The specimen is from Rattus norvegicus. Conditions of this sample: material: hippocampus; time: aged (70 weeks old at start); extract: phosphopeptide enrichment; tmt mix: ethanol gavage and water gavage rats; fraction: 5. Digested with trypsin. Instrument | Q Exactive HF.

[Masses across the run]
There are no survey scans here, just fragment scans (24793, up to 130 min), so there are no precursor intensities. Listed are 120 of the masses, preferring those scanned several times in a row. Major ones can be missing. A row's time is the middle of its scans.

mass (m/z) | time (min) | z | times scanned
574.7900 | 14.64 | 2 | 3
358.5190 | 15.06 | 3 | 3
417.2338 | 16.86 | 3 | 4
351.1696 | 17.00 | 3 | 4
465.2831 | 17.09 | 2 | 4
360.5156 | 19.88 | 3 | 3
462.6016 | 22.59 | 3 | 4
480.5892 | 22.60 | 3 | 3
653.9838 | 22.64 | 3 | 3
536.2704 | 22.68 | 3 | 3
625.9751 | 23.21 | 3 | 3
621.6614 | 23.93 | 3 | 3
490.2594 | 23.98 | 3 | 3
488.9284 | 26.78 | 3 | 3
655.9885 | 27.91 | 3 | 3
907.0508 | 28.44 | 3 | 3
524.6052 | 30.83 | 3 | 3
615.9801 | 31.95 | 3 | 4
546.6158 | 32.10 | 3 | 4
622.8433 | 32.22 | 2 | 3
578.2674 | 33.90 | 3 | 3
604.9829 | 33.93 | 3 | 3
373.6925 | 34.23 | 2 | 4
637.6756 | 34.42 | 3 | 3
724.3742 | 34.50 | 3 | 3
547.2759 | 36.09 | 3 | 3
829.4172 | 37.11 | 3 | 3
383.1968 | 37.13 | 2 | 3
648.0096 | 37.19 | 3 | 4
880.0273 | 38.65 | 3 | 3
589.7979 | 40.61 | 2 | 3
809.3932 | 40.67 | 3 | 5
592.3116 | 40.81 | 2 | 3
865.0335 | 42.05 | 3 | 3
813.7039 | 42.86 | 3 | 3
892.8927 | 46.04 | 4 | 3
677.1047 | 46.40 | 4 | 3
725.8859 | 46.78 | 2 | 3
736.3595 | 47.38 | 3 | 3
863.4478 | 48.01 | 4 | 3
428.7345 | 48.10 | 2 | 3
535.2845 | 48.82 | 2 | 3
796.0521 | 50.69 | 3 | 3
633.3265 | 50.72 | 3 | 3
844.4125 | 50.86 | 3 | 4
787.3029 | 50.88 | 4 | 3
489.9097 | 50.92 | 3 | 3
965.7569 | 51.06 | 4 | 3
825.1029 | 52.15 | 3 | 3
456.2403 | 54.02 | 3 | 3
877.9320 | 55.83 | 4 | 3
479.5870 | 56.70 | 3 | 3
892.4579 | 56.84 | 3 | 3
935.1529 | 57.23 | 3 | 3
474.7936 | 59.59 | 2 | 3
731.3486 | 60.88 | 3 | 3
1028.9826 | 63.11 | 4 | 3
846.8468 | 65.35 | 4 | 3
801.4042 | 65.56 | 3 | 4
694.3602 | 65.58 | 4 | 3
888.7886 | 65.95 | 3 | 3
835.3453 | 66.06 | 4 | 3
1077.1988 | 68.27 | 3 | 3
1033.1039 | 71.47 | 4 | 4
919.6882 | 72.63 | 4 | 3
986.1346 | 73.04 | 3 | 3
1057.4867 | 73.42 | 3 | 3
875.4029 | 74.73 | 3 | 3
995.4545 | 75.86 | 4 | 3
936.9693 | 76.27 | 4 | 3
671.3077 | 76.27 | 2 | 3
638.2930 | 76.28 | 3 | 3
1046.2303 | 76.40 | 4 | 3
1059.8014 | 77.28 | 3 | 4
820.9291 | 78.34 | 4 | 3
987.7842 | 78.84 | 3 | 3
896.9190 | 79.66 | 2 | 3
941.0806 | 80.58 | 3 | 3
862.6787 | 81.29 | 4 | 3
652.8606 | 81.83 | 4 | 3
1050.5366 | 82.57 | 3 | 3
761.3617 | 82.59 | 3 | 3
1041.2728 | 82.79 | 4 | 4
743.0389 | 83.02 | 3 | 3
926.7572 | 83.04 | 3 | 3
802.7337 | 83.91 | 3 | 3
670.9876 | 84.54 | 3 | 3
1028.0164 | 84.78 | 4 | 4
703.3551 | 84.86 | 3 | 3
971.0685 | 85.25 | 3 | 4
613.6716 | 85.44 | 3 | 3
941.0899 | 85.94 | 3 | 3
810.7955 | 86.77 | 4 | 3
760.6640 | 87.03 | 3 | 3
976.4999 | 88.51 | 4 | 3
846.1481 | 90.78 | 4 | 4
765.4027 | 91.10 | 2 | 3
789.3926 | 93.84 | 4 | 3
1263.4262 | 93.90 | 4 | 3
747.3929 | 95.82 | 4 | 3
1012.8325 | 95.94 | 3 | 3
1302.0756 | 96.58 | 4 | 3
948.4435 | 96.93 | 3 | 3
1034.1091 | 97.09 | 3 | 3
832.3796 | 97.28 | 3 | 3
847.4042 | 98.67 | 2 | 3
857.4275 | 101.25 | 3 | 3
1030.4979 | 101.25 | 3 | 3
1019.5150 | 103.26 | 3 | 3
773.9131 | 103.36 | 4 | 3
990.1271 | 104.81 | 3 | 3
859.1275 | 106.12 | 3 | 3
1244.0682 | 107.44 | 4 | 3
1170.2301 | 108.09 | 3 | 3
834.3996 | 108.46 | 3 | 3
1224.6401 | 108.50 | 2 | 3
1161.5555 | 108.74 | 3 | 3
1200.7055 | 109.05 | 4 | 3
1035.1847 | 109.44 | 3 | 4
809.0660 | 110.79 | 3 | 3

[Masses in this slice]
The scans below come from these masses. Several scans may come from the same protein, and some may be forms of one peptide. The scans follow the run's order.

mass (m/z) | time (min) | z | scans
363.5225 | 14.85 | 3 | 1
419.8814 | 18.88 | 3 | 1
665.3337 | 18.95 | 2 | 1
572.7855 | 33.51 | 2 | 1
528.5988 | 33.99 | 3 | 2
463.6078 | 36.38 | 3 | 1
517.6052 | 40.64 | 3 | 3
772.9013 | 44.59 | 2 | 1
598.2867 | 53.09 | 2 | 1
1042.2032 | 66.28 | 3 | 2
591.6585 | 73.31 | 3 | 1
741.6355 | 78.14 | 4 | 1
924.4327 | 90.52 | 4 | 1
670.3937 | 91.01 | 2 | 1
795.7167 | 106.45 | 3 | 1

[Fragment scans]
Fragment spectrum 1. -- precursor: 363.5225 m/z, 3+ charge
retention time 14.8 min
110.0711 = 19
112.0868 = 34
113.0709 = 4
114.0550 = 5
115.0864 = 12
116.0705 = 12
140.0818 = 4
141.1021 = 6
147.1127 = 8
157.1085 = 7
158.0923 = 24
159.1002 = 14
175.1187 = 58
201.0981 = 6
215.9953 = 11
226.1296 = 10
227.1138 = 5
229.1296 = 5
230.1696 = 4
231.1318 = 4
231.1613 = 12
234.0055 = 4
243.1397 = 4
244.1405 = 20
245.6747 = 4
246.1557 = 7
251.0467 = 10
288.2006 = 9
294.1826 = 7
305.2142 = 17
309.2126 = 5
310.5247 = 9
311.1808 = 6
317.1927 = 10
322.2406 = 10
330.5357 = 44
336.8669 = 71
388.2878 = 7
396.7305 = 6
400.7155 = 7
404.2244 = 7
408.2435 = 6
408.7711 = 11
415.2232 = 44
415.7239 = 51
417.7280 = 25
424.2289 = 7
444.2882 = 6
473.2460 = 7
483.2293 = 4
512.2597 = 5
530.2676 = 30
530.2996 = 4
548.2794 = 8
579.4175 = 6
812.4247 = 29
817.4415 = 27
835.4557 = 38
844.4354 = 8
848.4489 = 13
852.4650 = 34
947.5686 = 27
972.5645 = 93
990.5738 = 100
Assignments:
112.0868  imm(R-NH3)
157.1085  y1-H2O+
158.0923  y1-NH3+
159.1002  y3++
175.1187  y1+
229.1296  y2-NH3+
231.1613  b1++
246.1557  y2+
294.1826  b3-H3PO4++
305.2142  whole tag
317.1927  y3+
404.2244  y4+
473.2460  y5-H3PO4+
530.2676  y6-H3PO4+
First choice: [TMTpro]-RGS[Phospho]SAAR
Certainty: confident
Next best: none in contention
From: Tyrosine-protein kinase (Abl2, F1M0N1)

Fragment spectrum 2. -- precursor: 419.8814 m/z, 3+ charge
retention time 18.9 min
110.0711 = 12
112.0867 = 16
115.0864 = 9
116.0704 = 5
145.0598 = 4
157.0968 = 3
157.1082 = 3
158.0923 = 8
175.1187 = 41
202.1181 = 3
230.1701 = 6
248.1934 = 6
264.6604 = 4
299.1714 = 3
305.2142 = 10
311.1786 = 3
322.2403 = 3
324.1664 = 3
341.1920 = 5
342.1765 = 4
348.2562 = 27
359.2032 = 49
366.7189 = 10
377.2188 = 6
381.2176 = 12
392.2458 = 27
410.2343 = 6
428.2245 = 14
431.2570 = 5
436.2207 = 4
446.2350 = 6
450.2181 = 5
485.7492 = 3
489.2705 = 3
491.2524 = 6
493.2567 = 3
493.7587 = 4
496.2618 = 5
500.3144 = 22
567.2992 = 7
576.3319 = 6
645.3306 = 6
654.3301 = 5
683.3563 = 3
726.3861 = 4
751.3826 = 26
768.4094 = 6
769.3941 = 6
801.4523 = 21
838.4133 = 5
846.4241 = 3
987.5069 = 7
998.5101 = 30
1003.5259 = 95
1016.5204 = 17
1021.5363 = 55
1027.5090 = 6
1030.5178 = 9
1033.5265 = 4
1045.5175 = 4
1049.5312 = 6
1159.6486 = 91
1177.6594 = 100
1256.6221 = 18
Assignments:
112.0867  imm(R-NH3)
157.1082  y1-H2O+
158.0923  y1-NH3+
175.1187  y1+
305.2142  whole tag
341.1920  y3-H2O+
342.1765  y3-NH3+
359.2032  y3+
366.7189  b4++
392.2458  b1+
428.2245  y4-H3PO4+
450.2181  b5++
576.3319  b3+
768.4094  y7-H3PO4+
801.4523  b5-H3PO4+
First choice: [TMTpro]-SPSRS[Phospho]PSR
Certainty: likely
Next best: none in contention
From: Phosphatidylinositol 4,5-bisphosphate 5-phosphatase A (Inpp5j, Q9JMC1), if the peptide is right

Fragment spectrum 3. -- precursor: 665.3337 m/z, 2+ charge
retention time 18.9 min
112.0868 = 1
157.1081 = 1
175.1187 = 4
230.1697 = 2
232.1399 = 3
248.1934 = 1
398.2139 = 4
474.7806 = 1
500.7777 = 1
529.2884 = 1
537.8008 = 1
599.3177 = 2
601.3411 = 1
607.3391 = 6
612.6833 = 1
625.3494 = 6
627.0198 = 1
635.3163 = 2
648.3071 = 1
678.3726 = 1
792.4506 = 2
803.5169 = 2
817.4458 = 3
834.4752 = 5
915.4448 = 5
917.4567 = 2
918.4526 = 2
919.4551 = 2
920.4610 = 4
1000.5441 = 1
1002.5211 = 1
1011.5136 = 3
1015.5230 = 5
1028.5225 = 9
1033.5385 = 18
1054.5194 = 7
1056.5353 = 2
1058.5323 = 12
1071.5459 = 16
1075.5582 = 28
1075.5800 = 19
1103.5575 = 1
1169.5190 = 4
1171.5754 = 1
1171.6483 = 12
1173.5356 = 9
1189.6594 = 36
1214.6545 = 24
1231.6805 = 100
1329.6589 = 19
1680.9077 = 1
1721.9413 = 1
Assignments:
112.0868  imm(R-NH3)
157.1081  y1-H2O+
175.1187  y1+
232.1399  y2+
398.2139  y4-H3PO4+
500.7777  b8-H3PO4++
529.2884  b9-H3PO4++
607.3391  b4+
625.3494  y6-H3PO4+
678.3726  b5+
817.4458  b6-NH3+
834.4752  b6+
1000.5441  b8-H3PO4+
1329.6589  parent+
First choice: [TMTpro]-GSSAARPS[Phospho]GR
Certainty: probable
Next best: none in contention
From: Tyrosine-protein kinase (Abl2, F1M0N1)

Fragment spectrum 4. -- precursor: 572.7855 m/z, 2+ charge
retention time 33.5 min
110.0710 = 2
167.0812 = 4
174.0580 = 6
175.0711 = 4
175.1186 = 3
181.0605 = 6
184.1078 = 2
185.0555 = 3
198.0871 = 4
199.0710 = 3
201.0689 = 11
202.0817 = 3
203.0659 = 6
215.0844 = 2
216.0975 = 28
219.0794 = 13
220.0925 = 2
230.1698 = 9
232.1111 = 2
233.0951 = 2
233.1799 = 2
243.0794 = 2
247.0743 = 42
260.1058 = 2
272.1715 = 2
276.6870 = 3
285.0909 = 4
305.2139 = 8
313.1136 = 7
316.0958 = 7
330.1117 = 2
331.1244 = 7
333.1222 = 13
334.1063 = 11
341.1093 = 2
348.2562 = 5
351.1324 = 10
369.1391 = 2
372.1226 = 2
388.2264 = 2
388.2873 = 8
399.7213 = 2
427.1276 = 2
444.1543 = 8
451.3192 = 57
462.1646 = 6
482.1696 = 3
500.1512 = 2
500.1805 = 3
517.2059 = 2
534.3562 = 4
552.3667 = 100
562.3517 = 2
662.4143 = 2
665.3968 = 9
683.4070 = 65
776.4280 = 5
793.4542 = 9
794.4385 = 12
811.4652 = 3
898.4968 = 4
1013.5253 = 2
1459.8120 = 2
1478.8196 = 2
Assignments:
175.0711  int(DS-CO)
185.0555  int(DS-H2O)
198.0871  int(SQ-H2O)
203.0659  int(DS)
215.0844  int(MT-H2O)
216.0975  int(SQ)
219.0794  a2+
232.1111  int(QM-CO)
233.0951  int(MT)
247.0743  b2+
260.1058  int(QM)
305.2139  whole tag
313.1136  int(DSQ-H2O)
316.0958  b3-H2O+
331.1244  int(DSQ)
334.1063  b3+
444.1543  b4-H2O+
451.3192  y1+
462.1646  b4+
534.3562  y2-H2O+
552.3667  y2+
665.3968  y3-H2O+
683.4070  y3+
793.4542  y4-H2O+
794.4385  y4-NH3+
811.4652  y4+
898.4968  y5+
1013.5253  y6+
First choice: MDSQMTK[TMTpro]
Certainty: confident
Next best: none in contention
From: Syntaxin-1B (Stx1b, P61265)

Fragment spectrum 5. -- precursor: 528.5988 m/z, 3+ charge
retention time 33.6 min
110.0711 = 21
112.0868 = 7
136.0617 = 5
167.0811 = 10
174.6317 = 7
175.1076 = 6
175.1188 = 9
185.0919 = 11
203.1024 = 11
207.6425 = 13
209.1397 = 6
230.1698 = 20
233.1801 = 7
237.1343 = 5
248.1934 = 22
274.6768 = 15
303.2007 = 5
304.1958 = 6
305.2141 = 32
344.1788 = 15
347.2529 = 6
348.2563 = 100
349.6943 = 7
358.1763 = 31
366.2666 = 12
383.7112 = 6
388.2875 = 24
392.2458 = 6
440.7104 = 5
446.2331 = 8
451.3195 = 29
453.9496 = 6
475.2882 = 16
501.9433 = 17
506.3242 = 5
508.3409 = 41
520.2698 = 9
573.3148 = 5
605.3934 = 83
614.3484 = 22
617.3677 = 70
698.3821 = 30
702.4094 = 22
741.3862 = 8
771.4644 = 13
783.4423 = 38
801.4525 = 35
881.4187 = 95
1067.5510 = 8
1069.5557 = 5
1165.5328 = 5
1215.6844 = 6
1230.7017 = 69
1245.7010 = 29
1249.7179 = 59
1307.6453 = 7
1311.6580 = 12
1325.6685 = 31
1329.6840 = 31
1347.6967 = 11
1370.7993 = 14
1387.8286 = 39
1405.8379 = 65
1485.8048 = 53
Assignments:
112.0868  imm(R-NH3)
274.6768  b2++
303.2007  y3++
305.2141  whole tag
358.1763  b3++
392.2458  b1+
451.3195  y1+
508.3409  y2+
605.3934  y3+
617.3677  b3-H3PO4+
771.4644  y5-H3PO4+
881.4187  b5-H3PO4+
First choice: [TMTpro]-SRS[Phospho]PS[Phospho]PGK[TMTpro]
Certainty: confident
Next best: none in contention
From: Phosphatidylinositol 4,5-bisphosphate 5-phosphatase A (Inpp5j, Q9JMC1)

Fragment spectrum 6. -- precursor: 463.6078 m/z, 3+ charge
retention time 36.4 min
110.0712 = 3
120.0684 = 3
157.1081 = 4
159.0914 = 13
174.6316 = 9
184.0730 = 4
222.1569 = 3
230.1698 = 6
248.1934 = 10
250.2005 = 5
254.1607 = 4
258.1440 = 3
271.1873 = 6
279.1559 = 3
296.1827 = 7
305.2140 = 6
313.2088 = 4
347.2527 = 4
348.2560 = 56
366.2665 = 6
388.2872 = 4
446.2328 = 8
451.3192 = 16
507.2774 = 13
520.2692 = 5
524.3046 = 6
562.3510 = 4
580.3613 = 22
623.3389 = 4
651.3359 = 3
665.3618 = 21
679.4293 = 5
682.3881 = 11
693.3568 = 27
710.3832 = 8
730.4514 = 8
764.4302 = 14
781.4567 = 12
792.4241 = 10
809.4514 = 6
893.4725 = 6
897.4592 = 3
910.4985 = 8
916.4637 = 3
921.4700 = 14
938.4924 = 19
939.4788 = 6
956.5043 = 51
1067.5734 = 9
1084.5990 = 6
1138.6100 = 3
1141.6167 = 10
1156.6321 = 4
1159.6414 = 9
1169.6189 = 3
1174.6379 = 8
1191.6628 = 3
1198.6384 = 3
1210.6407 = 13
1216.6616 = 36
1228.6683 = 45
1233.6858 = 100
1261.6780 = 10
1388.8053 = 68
Assignments:
157.1081  b2++
159.0914  imm(W)
296.1827  b2-NH3+
305.2140  whole tag
313.2088  b2+
451.3192  y1+
507.2774  b5-NH3+
524.3046  b5+
562.3510  y2-H2O+
580.3613  y2+
679.4293  y3+
682.3881  a6+
693.3568  b6-NH3+
710.3832  b6+
781.4567  a7+
792.4241  b7-NH3+
809.4514  b7+
910.4985  a8+
921.4700  b8-NH3+
938.4924  b8+
1388.8053  parent+
First choice: RRPGGWVEK[TMTpro]
Certainty: confident
Next best: none in contention
From: Sodium/potassium-transporting ATPase subunit alpha-1 (Atp1a1, P06685)

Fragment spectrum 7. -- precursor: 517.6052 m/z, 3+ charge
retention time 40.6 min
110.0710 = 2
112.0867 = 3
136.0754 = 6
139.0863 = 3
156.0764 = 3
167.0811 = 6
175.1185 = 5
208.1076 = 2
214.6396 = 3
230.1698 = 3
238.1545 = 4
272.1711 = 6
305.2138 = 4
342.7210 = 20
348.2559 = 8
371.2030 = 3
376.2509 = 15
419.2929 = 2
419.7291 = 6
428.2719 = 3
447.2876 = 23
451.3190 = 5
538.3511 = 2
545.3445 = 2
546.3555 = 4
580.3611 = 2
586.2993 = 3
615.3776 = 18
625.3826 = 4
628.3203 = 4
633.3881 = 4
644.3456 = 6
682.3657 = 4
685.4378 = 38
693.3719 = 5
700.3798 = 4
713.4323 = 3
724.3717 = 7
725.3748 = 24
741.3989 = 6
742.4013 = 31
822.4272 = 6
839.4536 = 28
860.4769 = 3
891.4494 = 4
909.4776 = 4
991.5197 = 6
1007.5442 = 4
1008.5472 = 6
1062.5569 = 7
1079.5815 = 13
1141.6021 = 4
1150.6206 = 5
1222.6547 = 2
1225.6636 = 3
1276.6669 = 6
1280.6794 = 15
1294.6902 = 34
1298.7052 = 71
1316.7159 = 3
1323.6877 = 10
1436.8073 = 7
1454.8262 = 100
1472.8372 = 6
Assignments:
112.0867  imm(R-NH3)
175.1185  y1+
214.6396  y3++
272.1711  y2+
305.2138  whole tag
348.2559  a1+
371.2030  y6++
376.2509  b1+
419.2929  a2+
419.7291  y7++
428.2719  y3+
447.2876  b2+
546.3555  b3+
615.3776  b4-H3PO4+
644.3456  y5+
724.3717  y6-NH3+
741.3989  y6+
First choice: [TMTpro]-AAVS[Phospho]PPSERPR
Certainty: confident
Next best: none in contention
From: Phosphatidylinositol 4,5-bisphosphate 5-phosphatase A (Inpp5j, Q9JMC1)

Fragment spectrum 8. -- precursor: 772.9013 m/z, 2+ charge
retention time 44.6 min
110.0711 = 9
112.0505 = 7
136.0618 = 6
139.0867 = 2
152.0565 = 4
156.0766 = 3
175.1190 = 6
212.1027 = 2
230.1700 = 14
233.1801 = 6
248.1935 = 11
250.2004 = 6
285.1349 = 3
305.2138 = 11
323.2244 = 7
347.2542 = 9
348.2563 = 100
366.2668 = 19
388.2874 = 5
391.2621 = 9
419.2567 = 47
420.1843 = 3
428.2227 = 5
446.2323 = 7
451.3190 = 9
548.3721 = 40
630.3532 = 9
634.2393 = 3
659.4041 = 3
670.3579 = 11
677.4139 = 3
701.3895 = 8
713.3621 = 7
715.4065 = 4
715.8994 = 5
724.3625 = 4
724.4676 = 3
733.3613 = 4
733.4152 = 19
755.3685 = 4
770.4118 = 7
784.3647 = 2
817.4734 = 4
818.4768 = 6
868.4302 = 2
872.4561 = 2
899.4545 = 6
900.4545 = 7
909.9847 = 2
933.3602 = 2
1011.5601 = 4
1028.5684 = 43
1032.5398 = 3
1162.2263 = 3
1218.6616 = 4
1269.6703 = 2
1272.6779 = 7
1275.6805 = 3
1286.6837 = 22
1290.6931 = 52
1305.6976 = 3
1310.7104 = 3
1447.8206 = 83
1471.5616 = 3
Assignments:
305.2138  whole tag
391.2621  a1+
419.2567  b1+
451.3190  y1+
548.3721  y2+
630.3532  b3+
659.4041  y3-H2O+
677.4139  y3+
701.3895  b4+
770.4118  b5-H3PO4+
817.4734  y5-H3PO4+
899.4545  b6-H3PO4+
1028.5684  y7-H3PO4+
First choice: [TMTpro]-NPNAS[Phospho]EPK[TMTpro]
Certainty: confident
Next best: none in contention
From: Sodium/potassium-transporting ATPase subunit alpha-1 (Atp1a1, P06685)

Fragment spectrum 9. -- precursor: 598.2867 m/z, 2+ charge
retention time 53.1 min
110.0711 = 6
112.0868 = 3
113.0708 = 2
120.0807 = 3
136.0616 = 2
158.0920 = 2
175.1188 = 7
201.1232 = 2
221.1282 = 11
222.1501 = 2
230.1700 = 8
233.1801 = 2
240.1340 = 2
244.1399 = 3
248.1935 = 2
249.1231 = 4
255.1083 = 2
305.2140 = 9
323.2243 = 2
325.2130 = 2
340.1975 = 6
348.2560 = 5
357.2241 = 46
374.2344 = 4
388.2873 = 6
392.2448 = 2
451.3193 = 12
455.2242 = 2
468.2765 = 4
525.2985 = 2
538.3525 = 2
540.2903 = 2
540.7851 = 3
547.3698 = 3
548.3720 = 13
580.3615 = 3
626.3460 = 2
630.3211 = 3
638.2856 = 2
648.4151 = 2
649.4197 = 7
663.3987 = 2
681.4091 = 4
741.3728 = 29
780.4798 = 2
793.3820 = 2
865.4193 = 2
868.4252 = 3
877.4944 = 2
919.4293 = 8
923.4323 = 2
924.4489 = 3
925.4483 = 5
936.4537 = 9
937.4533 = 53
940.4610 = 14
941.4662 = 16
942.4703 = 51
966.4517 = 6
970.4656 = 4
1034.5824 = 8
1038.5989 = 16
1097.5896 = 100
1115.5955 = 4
Assignments:
112.0868  imm(R-NH3)
158.0920  y1-NH3+
175.1188  y1+
244.1399  y2-H3PO4+
305.2140  whole tag
357.2241  y3-H3PO4+
468.2765  b1+
525.2985  b2+
626.3460  b3+
630.3211  y6-H3PO4+
741.3728  b4+
First choice: [TMTpro]-YGTDLS[Phospho]R
Certainty: confident
Next best: none in contention
From: Sodium/potassium-transporting ATPase subunit alpha-1 (Atp1a1, P06685)

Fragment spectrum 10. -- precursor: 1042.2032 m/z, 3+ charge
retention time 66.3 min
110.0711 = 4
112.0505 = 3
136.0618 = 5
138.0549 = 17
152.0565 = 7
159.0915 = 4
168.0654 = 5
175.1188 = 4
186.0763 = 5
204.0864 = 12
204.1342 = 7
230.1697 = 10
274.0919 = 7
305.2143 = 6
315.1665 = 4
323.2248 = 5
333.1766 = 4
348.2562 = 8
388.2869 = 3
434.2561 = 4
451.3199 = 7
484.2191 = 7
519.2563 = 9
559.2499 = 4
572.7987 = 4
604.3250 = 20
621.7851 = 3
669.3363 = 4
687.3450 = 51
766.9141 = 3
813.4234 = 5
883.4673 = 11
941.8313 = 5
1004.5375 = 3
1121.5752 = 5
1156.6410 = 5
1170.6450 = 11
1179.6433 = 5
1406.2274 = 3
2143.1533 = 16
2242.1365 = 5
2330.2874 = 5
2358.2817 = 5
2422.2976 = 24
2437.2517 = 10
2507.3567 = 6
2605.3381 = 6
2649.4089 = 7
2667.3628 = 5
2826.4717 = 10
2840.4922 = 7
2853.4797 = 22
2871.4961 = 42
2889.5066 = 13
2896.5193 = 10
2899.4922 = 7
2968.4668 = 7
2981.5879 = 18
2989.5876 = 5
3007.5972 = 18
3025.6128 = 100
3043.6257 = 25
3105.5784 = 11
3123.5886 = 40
Assignments: no ion series assigned
First choice: no peptide assigned

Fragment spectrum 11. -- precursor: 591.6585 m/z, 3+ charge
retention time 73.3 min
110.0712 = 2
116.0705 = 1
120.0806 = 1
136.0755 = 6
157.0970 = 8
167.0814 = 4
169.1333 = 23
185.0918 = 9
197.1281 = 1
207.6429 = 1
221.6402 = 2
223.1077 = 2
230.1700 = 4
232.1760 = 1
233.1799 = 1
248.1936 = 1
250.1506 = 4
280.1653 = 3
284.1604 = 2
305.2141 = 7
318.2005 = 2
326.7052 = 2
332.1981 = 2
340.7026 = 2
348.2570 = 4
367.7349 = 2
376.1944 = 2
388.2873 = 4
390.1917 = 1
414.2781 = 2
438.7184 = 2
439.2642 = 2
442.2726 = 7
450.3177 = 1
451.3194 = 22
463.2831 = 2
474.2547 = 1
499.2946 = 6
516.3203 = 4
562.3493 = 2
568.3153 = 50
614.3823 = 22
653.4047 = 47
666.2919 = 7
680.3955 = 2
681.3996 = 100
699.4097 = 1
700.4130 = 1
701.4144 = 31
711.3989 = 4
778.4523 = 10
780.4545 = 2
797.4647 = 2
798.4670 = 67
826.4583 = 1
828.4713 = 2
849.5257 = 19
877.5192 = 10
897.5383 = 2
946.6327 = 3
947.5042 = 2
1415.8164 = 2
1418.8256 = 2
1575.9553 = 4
Assignments:
110.0712  imm(H)
136.0755  imm(Y)
157.0970  int(PS-CO)
167.0814  int(PS-H2O)
169.1333  int(PV-CO)
185.0918  int(PS)
197.1281  int(PV)
221.6402  b1++
250.1506  b2++
284.1604  int(VPS)
305.2141  whole tag
390.1917  b4++
414.2781  a1+
438.7184  b5++
439.2642  b6-H3PO4++
442.2726  b1+
451.3194  y1+
499.2946  b2+
568.3153  b3-H3PO4+
614.3823  y2+
666.2919  b3+
681.3996  b4-H3PO4+
701.4144  y3+
778.4523  b5-H3PO4+
780.4545  y4-H2O+
798.4670  y4+
877.5192  b6-H3PO4+
897.5383  y5+
First choice: [TMTpro]-HGS[Phospho]LPVPSYK[TMTpro]
Certainty: confident
Next best: none in contention
From: CRK SH3-binding GNRP (Rapgef1, F1M8L9)

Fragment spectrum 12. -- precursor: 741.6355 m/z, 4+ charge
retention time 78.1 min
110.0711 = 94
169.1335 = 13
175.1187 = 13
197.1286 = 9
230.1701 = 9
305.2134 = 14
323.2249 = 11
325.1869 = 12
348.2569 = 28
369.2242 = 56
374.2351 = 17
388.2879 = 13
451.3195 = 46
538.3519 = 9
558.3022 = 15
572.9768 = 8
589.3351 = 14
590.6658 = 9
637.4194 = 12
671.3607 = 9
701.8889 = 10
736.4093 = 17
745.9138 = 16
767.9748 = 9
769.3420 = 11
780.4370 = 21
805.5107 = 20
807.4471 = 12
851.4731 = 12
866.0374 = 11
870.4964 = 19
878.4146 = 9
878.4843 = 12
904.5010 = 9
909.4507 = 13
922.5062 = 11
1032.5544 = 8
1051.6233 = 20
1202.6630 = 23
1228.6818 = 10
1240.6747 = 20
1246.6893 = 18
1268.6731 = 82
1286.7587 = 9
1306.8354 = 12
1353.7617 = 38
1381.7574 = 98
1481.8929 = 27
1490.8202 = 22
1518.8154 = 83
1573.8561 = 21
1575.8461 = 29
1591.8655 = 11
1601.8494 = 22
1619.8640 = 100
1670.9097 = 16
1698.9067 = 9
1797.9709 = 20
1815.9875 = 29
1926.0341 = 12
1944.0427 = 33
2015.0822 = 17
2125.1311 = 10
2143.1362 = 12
Assignments:
110.0711  imm(H)
169.1335  int(PV-CO)
175.1187  y1+
197.1286  int(PV)
305.2134  whole tag
325.1869  int(PVQ)
369.2242  y3+
572.9768  b13+++
780.4370  y8-H3PO4+
851.4731  y9-H3PO4+
878.4146  y8+
922.5062  y10-H3PO4+
1051.6233  b7+
1240.6747  a9+
1246.6893  y13-H3PO4+
1268.6731  b9+
1353.7617  a10+
1381.7574  b10+
1490.8202  a11+
1518.8154  b11+
1591.8655  a12+
1601.8494  b12-H2O+
1619.8640  b12+
1698.9067  b13-H2O+
1797.9709  b14-H2O+
1815.9875  b14+
1926.0341  b15-H2O+
1944.0427  b15+
2015.0822  b16+
2125.1311  b18-H2O+
2143.1362  b18+
First choice: [TMTpro]-RPIPPADGC[Carbamidomethyl]LHTPVQAAGLATS[Phospho]PPR
Certainty: probable
Next best: [TMTpro]-RPIPPADGC[Carbamidomethyl]LHTPVQAAGLAT[Phospho]SPPR (unlikely)
From: Phosphatidylinositol 4,5-bisphosphate 5-phosphatase A (Inpp5j, Q9JMC1)

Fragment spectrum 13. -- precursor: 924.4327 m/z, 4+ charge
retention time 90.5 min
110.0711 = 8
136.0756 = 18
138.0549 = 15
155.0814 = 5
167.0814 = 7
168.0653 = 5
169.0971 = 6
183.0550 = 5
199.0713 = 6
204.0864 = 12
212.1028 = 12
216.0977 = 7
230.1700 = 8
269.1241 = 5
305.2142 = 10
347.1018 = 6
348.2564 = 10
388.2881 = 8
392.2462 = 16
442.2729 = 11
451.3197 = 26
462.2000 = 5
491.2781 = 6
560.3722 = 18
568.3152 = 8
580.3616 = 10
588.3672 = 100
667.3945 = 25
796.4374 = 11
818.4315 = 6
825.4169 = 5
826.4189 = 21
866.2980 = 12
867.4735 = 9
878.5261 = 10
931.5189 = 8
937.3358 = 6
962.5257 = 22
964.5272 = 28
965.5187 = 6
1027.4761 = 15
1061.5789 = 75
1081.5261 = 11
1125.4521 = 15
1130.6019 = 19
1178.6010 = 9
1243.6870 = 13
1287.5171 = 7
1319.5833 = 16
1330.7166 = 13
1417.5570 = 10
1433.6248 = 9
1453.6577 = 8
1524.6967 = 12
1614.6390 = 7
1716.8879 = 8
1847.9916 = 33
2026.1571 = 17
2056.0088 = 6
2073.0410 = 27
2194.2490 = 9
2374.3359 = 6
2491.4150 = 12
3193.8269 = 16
Assignments:
136.0756  imm(Y)
155.0814  int(PG)
169.0971  int(AP)
212.1028  int(PN)
269.1241  int(PGN)
305.2142  whole tag
347.1018  int(C[Carbamidomethyl]DA)
392.2462  b1+
451.3197  y1+
462.2000  int(PNYS)
560.3722  a3+
580.3616  y2+
588.3672  b3+
667.3945  y3+
796.4374  y4+
867.4735  y5+
962.5257  b6+
964.5272  y6+
1061.5789  y7+
1130.6019  y8-H3PO4+
1178.6010  b8+
1243.6870  y9-H3PO4+
1330.7166  y10-H3PO4+
1453.6577  b10+
1524.6967  b11+
2073.0410  y18-H3PO4+
First choice: [TMTpro]-SPVPNYSEC[Carbamidomethyl]DAPGNSNSSVSIS[Phospho]PPAESEK[TMTpro]
Certainty: confident
Next best: none in contention
From: SR-related CTD-associated factor 11 (Scaf11, A0A8I6GKB6)

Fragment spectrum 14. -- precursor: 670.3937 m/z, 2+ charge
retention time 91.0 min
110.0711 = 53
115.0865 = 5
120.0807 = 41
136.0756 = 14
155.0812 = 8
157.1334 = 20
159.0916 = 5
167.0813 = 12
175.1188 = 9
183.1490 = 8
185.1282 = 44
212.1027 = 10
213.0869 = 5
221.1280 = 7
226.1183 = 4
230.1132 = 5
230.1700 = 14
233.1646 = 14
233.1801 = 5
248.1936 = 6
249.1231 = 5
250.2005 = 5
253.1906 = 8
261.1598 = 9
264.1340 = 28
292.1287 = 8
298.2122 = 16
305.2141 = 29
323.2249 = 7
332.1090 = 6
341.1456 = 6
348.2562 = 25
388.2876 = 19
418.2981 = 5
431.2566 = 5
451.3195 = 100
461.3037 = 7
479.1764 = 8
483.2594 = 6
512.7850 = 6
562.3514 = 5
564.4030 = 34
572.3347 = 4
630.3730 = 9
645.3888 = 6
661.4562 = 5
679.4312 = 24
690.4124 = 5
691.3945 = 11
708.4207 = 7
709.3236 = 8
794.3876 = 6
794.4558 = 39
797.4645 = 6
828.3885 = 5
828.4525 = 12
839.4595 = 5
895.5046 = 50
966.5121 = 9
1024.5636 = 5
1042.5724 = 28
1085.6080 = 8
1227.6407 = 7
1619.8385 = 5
Assignments:
120.0807  imm(F)
157.1334  a2+
185.1282  b2+
221.1280  int(FT-CO)
233.1646  int(IF-CO)
249.1231  int(FT)
261.1598  int(IF)
298.2122  b3+
305.2141  whole tag
332.1090  int(TDD)
451.3195  y1+
479.1764  int(FTDD)
512.7850  y6-H2O++
564.4030  y2+
679.4312  y3+
794.4558  y4+
895.5046  y5+
1024.5636  y6-H2O+
1042.5724  y6+
First choice: LAIFTDDIK[TMTpro]
Certainty: confident
Next best: none in contention
From: Syntaxin-1B (Stx1b, P61265)

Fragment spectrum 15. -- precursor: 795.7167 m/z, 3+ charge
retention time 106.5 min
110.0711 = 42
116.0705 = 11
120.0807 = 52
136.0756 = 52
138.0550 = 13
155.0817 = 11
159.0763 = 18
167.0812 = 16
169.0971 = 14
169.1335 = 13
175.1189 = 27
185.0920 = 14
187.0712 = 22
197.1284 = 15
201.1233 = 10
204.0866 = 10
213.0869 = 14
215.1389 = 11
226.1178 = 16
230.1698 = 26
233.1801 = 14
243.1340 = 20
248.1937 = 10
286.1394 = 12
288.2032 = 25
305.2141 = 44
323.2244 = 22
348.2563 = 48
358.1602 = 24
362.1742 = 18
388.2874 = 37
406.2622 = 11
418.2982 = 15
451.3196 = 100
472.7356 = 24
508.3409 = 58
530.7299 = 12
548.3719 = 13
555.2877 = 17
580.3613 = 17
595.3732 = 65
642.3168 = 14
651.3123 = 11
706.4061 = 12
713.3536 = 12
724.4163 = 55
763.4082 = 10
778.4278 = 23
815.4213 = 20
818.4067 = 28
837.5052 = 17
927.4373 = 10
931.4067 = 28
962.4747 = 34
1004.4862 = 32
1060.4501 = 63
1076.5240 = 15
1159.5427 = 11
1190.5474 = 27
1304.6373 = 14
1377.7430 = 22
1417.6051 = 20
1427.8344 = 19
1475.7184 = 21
Assignments:
305.2141  whole tag
358.1602  int(LED)
406.2622  b1+
451.3196  y1+
508.3409  y2+
595.3732  y3+
706.4061  y4-H2O+
724.4163  y4+
837.5052  y5+
931.4067  b5+
962.4747  b6-H3PO4+
1060.4501  b6+
1417.6051  b9+
First choice: [TMTpro]-TTT[Phospho]NEELEDMLESGK[TMTpro]
Certainty: possible
Next best: [TMTpro]-TT[Phospho]TNEELEDMLESGK[TMTpro] (possible)
From: Syntaxin-1B (Stx1b, P61265)

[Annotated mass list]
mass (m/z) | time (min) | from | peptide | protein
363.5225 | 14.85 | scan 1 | [TMTpro]-RGS[Phospho]SAAR | Abl2
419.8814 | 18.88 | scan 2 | [TMTpro]-SPSRS[Phospho]PSR (uncertain) | Inpp5j, if the peptide is right
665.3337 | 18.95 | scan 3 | [TMTpro]-GSSAARPS[Phospho]GR | Abl2
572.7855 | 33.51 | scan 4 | MDSQMTK[TMTpro] | Stx1b
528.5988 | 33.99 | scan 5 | [TMTpro]-SRS[Phospho]PS[Phospho]PGK[TMTpro] | Inpp5j
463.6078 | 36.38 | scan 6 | RRPGGWVEK[TMTpro] | Atp1a1
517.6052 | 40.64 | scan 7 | [TMTpro]-AAVS[Phospho]PPSERPR | Inpp5j
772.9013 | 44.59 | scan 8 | [TMTpro]-NPNAS[Phospho]EPK[TMTpro] | Atp1a1
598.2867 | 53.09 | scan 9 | [TMTpro]-YGTDLS[Phospho]R | Atp1a1
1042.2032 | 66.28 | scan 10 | unassigned | -
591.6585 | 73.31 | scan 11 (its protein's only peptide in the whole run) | [TMTpro]-HGS[Phospho]LPVPSYK[TMTpro] | Rapgef1 (rests on one peptide)
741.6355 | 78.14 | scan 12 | [TMTpro]-RPIPPADGC[Carbamidomethyl]LHTPVQAAGLATS[Phospho]PPR (site uncertain) | Inpp5j
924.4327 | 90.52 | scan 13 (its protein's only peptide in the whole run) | [TMTpro]-SPVPNYSEC[Carbamidomethyl]DAPGNSNSSVSIS[Phospho]PPAESEK[TMTpro] | Scaf11 (rests on one peptide)
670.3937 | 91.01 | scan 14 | LAIFTDDIK[TMTpro] | Stx1b
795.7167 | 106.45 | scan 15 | [TMTpro]-TTT[Phospho]NEELEDMLESGK[TMTpro] (site uncertain) | Stx1b

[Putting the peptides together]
- Scans 1 and 3: 2 peptides of Tyrosine-protein kinase (Abl2, F1M0N1). These scans cover residues 23-33 of its 1208 residues.
- Scans 4, 14 and 15: 3 peptides of Syntaxin-1B (Stx1b, P61265). These scans cover residues 158-188 of its 288 residues.
- Scans 5, 7 and 12: 3 peptides of Phosphatidylinositol 4,5-bisphosphate 5-phosphatase A (Inpp5j, Q9JMC1). These scans cover residues 66-76, 245-269 and 868-875 of its 1001 residues. Scan 2 may belong here too.
- Scans 6, 8 and 9: 3 peptides of Sodium/potassium-transporting ATPase subunit alpha-1 (Atp1a1, P06685). These scans cover residues 55-61, 495-502 and 1011-1019 of its 1023 residues.